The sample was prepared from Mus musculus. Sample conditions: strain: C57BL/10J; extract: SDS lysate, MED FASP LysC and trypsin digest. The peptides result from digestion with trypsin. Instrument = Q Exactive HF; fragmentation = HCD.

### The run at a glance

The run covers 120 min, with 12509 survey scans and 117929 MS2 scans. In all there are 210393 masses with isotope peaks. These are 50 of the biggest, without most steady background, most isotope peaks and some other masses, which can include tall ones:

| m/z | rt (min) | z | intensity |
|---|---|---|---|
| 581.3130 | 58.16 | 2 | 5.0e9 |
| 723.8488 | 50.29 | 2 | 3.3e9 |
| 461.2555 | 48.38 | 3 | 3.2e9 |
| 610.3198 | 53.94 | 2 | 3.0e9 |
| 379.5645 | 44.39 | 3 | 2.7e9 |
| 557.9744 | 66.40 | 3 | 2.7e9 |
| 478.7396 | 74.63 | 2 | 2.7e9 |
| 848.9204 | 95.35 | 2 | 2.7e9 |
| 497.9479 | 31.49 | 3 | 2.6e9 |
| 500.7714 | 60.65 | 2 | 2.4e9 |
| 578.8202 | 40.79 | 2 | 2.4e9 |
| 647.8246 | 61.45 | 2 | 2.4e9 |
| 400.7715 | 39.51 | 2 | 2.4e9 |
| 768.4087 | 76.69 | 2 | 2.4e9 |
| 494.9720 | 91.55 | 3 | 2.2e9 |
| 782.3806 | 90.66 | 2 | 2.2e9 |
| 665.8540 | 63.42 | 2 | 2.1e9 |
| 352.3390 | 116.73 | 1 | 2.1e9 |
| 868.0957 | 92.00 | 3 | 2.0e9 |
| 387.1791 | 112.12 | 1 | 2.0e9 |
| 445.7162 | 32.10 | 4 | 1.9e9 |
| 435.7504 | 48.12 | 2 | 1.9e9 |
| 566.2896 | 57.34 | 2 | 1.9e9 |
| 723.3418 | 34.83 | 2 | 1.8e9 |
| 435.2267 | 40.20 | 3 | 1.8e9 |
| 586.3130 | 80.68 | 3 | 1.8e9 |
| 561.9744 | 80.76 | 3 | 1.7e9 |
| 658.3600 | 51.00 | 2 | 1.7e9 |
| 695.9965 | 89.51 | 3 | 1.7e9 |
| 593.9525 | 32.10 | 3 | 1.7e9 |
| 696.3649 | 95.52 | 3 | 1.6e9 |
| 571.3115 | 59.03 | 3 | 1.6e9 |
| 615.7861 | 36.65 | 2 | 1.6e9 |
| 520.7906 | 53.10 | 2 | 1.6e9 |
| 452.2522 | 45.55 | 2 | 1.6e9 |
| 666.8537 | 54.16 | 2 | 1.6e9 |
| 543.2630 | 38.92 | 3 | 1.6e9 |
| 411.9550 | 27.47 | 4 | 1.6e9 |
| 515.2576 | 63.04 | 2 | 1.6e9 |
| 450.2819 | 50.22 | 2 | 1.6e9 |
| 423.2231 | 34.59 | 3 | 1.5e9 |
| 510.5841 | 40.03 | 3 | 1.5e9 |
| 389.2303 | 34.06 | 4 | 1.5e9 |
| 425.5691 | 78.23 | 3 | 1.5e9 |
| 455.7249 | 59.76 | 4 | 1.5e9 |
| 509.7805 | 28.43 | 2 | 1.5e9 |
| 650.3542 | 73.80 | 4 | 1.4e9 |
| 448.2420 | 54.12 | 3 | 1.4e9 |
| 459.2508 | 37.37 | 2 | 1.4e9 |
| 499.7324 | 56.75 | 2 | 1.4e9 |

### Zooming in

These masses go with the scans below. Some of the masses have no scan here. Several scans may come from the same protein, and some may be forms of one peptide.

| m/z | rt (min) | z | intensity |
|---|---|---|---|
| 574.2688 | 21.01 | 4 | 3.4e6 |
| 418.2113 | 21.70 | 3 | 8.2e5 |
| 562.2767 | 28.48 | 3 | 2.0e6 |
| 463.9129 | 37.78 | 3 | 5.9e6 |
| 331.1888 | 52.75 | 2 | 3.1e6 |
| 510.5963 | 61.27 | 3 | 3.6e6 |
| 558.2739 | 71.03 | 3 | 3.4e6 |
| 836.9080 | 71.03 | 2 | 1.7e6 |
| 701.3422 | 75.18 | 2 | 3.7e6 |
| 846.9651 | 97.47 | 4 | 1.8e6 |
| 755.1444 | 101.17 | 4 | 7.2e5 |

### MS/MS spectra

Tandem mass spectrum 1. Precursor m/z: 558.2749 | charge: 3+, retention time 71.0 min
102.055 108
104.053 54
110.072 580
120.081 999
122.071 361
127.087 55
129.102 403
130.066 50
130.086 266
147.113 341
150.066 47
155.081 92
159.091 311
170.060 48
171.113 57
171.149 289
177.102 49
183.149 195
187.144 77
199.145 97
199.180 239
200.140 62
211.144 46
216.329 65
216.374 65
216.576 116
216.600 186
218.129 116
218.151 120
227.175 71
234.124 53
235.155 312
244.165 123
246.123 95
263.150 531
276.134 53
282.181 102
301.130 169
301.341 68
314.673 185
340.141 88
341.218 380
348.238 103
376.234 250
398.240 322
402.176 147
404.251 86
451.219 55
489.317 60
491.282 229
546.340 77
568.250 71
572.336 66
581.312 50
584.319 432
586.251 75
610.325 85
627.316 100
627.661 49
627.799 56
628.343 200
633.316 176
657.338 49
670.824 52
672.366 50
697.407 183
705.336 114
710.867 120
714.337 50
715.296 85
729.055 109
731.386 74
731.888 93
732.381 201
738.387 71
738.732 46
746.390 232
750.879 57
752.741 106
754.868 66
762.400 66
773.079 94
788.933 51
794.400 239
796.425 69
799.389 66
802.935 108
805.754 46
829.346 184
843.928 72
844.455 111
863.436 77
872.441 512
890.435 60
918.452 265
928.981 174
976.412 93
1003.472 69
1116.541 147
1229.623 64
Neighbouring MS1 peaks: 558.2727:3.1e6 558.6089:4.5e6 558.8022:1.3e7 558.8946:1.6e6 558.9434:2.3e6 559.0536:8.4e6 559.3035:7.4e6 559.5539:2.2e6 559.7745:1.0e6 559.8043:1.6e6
Hits:
1) HYTPSENFIWGPPK: 99%
Annotation: 102.055 E immonium; 110.072 H immonium; 120.081 F immonium; 129.102 y1-18; 130.086 y1-17; 147.113 y1; 159.091 W immonium; 171.113 y3^2; 244.165 y2; 301.130 b2; 341.218 y3; 398.240 y4; 402.176 b3; 568.250 b5-18; 584.319 y5; 627.316 y11-18^2; 697.407 y6; 715.296 b6; 829.346 b7; 976.412 b8

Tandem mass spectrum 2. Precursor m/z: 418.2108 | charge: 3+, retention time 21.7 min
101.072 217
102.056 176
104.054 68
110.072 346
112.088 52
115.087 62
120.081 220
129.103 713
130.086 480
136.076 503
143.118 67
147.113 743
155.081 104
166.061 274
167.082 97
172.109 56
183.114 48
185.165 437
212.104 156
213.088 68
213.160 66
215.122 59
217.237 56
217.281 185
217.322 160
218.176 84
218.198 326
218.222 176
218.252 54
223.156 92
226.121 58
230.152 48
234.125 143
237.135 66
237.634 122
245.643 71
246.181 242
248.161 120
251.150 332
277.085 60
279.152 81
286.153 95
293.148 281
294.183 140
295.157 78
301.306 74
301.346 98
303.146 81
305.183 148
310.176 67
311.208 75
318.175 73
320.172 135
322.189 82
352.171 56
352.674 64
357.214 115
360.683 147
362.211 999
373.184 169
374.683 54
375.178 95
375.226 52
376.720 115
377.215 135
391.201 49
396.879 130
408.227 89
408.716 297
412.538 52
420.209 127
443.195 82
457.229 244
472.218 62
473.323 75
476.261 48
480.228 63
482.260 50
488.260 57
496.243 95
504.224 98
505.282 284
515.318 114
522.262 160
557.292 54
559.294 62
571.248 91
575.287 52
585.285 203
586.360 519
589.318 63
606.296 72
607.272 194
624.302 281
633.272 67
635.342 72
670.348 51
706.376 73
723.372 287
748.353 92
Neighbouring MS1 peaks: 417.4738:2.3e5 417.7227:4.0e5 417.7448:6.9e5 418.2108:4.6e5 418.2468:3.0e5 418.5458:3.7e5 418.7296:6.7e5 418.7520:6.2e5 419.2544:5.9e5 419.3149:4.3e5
Hits:
1) YRHQYPNFK: 99%
Annotation: 101.072 Q immonium; 110.072 H immonium; 112.088 R-17 immonium; 120.081 F immonium; 129.103 y1-18; 130.086 y1-17; 136.076 Y immonium; 147.113 y1; 293.148 b4^2; 294.183 y2; 303.146 b2-17; 320.172 b2; 374.683 b5^2; 391.201 y3-17; 408.227 y3; 412.538 prec-17^3; 457.229 b3; 480.228 b7^2; 488.260 y4-17; 505.282 y4; 557.292 a4; 585.285 b4; 748.353 b5
Likely also present: IHAGPITK (2+), giving 248.161 y2; 251.150 b2; 322.189 b3; 476.261 b5; 515.318 y5; 586.360 y6

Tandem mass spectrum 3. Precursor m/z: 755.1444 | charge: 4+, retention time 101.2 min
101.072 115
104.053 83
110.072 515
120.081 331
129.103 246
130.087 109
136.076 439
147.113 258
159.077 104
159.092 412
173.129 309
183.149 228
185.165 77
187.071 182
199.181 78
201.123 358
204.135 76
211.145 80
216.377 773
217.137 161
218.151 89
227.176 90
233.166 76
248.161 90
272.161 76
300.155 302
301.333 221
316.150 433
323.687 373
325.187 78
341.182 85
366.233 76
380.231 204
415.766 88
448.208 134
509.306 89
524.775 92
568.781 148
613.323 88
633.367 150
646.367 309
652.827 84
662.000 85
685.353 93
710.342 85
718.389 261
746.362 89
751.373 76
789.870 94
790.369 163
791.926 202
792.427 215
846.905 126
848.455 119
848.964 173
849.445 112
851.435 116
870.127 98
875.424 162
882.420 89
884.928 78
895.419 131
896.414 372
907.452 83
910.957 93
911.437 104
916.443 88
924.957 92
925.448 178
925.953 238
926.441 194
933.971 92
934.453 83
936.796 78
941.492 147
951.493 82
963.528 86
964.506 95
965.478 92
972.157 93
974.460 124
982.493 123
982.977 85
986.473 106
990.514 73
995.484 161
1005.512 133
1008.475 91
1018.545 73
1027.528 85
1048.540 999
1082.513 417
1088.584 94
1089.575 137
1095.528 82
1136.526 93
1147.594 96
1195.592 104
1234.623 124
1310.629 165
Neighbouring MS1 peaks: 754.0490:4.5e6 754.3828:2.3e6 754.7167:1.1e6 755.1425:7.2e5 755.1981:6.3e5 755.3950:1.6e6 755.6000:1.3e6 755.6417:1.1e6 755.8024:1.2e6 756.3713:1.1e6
Hits:
1) LEHNHTYIQWLFPLREQGLNFYAK: 90%
Annotation: 101.072 Q immonium; 110.072 H immonium; 120.081 F immonium; 129.103 y1-18; 130.087 y1-17; 136.076 Y immonium; 147.113 y1; 159.092 W immonium; 201.123 y2-17; 218.151 y2; 316.150 b5^2; 448.208 b7^2; 568.781 b9^2; 613.323 y10^2; 718.389 y12^2; 791.926 y13^2; 792.427 y13^2 isotope; 848.455 y14^2; 848.964 y14^2 isotope; 895.419 b7; 941.492 y15^2; 1008.475 b8; 1136.526 b9
Likely also present: SLDISVWDYDIGK (2+), giving 204.135 y2; 896.414 y7; 916.443 b8; 995.484 y8; 1082.513 y9; 1310.629 y11

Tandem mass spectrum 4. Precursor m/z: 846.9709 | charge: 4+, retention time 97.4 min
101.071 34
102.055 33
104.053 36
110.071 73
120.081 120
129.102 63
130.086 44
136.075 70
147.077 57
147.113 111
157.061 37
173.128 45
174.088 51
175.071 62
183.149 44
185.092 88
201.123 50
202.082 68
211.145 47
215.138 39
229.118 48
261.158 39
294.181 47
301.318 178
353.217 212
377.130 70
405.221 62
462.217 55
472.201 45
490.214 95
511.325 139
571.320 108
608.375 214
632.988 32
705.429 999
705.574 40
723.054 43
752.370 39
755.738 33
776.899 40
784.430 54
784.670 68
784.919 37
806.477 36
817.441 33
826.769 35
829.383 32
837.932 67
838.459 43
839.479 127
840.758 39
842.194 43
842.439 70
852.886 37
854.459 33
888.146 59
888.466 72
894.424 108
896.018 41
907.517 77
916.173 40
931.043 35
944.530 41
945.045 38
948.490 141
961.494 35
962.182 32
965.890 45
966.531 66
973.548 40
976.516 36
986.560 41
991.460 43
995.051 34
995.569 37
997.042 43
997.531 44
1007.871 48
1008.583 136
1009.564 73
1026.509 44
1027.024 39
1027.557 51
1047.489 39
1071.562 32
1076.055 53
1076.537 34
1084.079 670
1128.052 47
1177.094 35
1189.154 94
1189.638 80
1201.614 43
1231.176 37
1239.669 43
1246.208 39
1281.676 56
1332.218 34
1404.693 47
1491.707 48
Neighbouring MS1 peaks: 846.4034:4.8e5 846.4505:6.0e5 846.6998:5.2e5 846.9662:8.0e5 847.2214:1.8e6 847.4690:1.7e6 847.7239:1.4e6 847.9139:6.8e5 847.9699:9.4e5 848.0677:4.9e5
Hits:
1) SSSDLPAVHPPLPPLRVTSTNPLTTTPPPPVAK: 90%
Annotation: 110.071 H immonium; 129.102 y1-18; 130.086 y1-17; 147.077 a2; 147.113 y1; 157.061 b2-18; 175.071 b2; 183.149 int. LP-28; 201.123 y2-17; 211.145 int. LP; 215.138 int. LT; 229.118 int. DL; 294.181 int. PPV; 353.217 y7^2; 377.130 b4; 405.221 int. PAVH; 462.217 a5; 472.201 b5-18; 490.214 b5; 511.325 y5; 608.375 y6; 705.429 y7; 723.054 b21^3; 806.477 y8; 894.424 b9; 907.517 y9; 965.890 y28^3; 986.560 y19-18^2; 995.569 y19^2; 1008.583 y10; 1084.079 b21^2; 1189.154 b23^2; 1201.614 b12; 1239.669 b24^2; 1246.208 y24^2; 1281.676 b25-17^2; 1332.218 b26-17^2

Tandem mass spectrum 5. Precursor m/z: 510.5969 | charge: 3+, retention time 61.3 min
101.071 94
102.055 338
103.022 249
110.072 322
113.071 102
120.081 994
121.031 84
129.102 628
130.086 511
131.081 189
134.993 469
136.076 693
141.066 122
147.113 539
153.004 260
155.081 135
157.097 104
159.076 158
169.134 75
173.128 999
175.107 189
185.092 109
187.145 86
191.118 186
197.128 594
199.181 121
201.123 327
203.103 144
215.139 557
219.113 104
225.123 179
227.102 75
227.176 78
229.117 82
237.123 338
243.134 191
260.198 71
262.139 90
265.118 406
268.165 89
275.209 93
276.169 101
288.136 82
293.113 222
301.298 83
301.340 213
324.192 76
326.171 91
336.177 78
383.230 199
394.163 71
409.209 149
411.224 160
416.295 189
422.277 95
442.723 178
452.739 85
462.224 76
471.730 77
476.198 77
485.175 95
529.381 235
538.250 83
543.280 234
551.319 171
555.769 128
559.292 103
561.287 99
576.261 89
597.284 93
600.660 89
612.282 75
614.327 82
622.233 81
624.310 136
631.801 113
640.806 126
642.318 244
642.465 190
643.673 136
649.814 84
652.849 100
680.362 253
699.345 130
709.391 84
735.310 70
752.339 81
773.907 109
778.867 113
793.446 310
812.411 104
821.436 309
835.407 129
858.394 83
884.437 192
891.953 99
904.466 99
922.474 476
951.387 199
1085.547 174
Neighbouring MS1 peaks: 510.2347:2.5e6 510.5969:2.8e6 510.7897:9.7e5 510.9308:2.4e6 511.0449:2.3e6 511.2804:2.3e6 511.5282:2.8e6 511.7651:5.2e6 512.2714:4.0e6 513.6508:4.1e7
Hits:
1) ELTTYEIEEFKK: 99%
Annotation: 102.055 a1; 120.081 F immonium; 129.102 y1-18; 130.086 y1-17; 136.076 Y immonium; 147.113 y1; 215.139 a2; 225.123 b2-18; 243.134 b2; 275.209 y2; 326.171 b3-18; 394.163 int. TYE; 422.277 y3; 452.739 y7-18^2; 543.280 y8^2; 551.319 y4; 680.362 y5; 793.446 y6; 1085.547 y8

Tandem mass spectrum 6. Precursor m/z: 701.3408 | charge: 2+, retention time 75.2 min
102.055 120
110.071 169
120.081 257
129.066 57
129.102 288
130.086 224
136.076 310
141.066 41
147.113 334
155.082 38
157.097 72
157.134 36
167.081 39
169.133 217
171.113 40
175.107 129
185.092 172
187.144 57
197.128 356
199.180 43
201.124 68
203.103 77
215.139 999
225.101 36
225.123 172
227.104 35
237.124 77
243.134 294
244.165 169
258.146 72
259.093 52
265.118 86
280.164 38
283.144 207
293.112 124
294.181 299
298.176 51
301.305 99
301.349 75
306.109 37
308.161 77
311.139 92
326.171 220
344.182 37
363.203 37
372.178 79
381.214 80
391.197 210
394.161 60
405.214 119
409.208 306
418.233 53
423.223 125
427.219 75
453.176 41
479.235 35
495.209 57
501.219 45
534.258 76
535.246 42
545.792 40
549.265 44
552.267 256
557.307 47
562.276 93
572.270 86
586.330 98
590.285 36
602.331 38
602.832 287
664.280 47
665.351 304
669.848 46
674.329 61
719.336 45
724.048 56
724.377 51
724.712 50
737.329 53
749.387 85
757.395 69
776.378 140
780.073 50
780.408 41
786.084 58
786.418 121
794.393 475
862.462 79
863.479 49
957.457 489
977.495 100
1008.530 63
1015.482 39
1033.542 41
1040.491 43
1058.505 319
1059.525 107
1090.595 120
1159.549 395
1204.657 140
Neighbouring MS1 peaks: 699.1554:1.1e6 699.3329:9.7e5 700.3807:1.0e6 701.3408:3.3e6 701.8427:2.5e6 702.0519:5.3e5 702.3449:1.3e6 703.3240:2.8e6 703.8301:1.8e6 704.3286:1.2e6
Relative to scan 5, this peptide measures about 128.10 Da lighter. Shared peaks include scan 5's b2 and y1. Moved by the same mass: scan 5's y3 to 294.181 (y2 here), y4 to 423.223 (y3 here), y5 to 552.267 (y4 here), y6 to 665.351 (y5 here), y8 to 957.457 (y7 here).
Hits:
1) ELTTYEIEEFK: 99%
Annotation: 102.055 a1; 120.081 F immonium; 129.102 y1-18; 130.086 y1-17; 136.076 Y immonium; 147.113 y1; 175.107 int. TT-28; 185.092 int. TT-18; 203.103 int. TT; 215.139 a2; 225.123 b2-18; 237.124 int. TY-28; 243.134 b2; 259.093 int. EE; 265.118 int. TY; 293.112 int. YE; 294.181 y2; 326.171 b3-18; 344.182 b3; 372.178 int. EIE; 394.161 int. TYE; 405.214 y3-18; 423.223 y3; 427.219 b4-18; 479.235 y7^2; 495.209 int. TTYE; 501.219 int. EIEE; 534.258 y4-18; 552.267 y4; 590.285 b5-18; 665.351 y5; 737.329 b6; 776.378 y6-18; 794.393 y6; 957.457 y7; 1040.491 y8-18; 1058.505 y8; 1159.549 y9

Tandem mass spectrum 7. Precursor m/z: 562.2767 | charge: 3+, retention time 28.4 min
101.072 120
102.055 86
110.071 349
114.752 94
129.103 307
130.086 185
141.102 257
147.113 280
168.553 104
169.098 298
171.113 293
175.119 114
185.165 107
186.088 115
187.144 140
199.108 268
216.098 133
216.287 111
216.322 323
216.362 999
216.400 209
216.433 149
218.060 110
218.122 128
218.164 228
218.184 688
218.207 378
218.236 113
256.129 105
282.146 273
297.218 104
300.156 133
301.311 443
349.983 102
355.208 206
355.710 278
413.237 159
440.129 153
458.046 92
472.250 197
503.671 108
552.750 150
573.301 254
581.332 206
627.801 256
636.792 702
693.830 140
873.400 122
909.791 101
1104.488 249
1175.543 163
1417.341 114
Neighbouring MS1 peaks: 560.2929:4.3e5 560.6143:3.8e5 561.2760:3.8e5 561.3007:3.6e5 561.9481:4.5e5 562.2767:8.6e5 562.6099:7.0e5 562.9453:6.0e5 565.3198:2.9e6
Hits:
1) TPTLPASGSN[Deamidated]GQTSTHK: 95%
Annotation: 101.072 Q immonium; 110.071 H immonium; 129.103 y1-18; 130.086 y1-17; 147.113 y1; 171.113 a2; 199.108 b2; 216.098 int. ASG; 256.129 int. PAS; 282.146 b3-18; 300.156 b3; 413.237 b4; 472.250 y4; 552.750 y11^2; 573.301 y5; 581.332 b6; 627.801 y13-18^2; 636.792 y13^2; 873.400 y8; 1104.488 y11; 1175.543 y12

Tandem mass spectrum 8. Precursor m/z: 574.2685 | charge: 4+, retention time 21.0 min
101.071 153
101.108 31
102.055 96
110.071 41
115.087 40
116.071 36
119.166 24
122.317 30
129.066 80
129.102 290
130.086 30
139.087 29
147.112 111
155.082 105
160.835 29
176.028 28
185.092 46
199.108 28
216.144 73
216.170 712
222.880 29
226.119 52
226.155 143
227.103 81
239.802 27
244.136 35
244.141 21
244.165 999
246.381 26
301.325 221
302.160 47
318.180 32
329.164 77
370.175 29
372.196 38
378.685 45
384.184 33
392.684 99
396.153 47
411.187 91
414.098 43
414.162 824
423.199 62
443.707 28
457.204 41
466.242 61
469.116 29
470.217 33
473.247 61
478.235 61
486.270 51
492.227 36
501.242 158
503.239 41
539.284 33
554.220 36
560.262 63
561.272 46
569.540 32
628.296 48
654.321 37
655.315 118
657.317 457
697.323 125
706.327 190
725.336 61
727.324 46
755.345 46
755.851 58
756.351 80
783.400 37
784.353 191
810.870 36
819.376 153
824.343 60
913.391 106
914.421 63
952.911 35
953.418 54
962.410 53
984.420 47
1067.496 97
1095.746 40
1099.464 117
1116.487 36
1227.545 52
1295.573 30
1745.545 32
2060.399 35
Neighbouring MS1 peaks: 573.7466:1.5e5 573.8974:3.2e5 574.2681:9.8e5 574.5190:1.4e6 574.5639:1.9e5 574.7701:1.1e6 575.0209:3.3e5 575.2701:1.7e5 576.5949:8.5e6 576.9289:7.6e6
Hits:
1) GASREPGEEADKPSPEPGSGDPK: 99%
Annotation: 101.071 a2; 101.108 K immonium; 102.055 E immonium; 129.066 b2; 129.102 y1-18; 130.086 y1-17; 147.112 y1; 155.082 int. PG; 185.092 int. PS; 199.108 int. EP-28; 216.144 int. SR-28; 226.155 y2-18; 227.103 int. EP; 244.141 int. SR; 244.165 y2; 329.164 y7^2; 372.196 b4; 392.684 b8^2; 411.187 int. PSPE; 414.162 int. PGSGD; 457.204 b9^2; 473.247 a5; 501.242 b5; 503.239 y5; 560.262 y6; 655.315 b7; 657.317 y7; 697.323 b14-18^2; 706.327 b14^2; 755.851 y15^2; 756.351 y15^2 isotope; 784.353 b8; 810.870 b16-17^2; 819.376 b16^2; 913.391 b9; 952.911 y19-18^2; 953.418 y10-17; 984.420 b10; 1067.496 y11; 1099.464 b11; 1227.545 b12

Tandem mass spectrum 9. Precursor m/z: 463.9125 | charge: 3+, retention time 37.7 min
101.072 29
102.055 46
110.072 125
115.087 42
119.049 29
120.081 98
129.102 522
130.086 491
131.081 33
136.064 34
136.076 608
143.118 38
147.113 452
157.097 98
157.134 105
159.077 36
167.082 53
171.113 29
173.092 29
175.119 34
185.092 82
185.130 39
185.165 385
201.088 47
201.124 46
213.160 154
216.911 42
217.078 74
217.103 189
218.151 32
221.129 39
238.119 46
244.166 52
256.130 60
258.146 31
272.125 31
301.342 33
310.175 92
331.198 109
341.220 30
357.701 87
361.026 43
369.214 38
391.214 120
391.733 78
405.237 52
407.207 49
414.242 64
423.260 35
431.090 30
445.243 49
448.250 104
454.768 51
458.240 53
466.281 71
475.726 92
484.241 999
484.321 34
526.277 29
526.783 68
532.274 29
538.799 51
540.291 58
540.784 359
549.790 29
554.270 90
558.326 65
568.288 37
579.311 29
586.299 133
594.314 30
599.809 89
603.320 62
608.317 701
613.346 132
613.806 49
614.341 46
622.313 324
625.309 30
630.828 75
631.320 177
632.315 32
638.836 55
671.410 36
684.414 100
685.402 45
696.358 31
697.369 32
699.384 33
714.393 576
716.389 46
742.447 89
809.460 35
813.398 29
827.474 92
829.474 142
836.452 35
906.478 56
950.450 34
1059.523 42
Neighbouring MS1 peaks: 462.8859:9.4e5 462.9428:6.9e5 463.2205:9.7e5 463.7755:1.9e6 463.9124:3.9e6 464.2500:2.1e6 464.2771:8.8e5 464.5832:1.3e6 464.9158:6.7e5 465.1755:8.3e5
Hits:
1) RSFYAARDLYK: 99%
Annotation: 120.081 F immonium; 129.102 y1-18; 130.086 y1-17; 136.076 Y immonium; 147.113 y1; 310.175 y2; 391.214 b3; 423.260 y3; 458.240 prec-17^3; 475.726 b8-17^2; 484.241 b8^2; 526.277 a4; 532.274 b9-17^2; 540.784 b9^2; 554.270 b4; 608.317 y10-18^2; 613.806 b10-17^2; 622.313 b10^2; 625.309 b5; 836.452 y7; 950.450 b8-17

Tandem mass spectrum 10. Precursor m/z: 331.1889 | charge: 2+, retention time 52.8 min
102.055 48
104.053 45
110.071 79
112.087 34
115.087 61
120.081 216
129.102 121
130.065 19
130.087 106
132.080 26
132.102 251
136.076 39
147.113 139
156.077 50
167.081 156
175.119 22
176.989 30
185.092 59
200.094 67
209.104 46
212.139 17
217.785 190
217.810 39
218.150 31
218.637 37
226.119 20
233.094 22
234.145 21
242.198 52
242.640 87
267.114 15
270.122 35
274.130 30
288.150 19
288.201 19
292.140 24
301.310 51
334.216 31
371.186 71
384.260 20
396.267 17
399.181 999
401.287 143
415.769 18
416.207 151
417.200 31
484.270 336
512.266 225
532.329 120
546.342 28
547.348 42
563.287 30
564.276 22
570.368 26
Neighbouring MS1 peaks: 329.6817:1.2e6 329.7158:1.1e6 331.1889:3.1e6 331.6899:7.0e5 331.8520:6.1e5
Hits: none found

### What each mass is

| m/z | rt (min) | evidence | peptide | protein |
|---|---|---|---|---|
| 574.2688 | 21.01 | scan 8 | GASREPGEEADKPSPEPGSGDPK | Ogfrl1 |
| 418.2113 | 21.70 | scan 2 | YRHQYPNFK | Ogfrl1 |
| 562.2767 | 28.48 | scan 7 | TPTLPASGSN[Deamidated]GQTSTHK | Ogfrl1 |
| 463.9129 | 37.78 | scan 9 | RSFYAARDLYK | Ogfrl1 |
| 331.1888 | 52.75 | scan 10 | unlabelled | - |
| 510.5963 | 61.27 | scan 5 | ELTTYEIEEFKK | Ogfrl1 |
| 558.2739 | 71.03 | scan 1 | HYTPSENFIWGPPK | Ogfrl1 |
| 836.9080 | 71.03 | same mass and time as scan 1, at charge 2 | HYTPSENFIWGPPK | Ogfrl1 |
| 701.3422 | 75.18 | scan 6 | ELTTYEIEEFK | Ogfrl1 |
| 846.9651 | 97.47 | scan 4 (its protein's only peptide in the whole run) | SSSDLPAVHPPLPPLRVTSTNPLTTTPPPPVAK | Asap2 (rests on one peptide) |
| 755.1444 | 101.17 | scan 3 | LEHNHTYIQWLFPLREQGLNFYAK | Ogfrl1 |

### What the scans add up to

- Scans 1, 2, 3, 5, 6, 7, 8 and 9: 8 peptides of Opioid growth factor receptor-like protein 1 (Ogfrl1, Q8VE52). These scans cover residues 92-111, 152-187, 304-317, 329-345 and 369-391 of its 464 residues.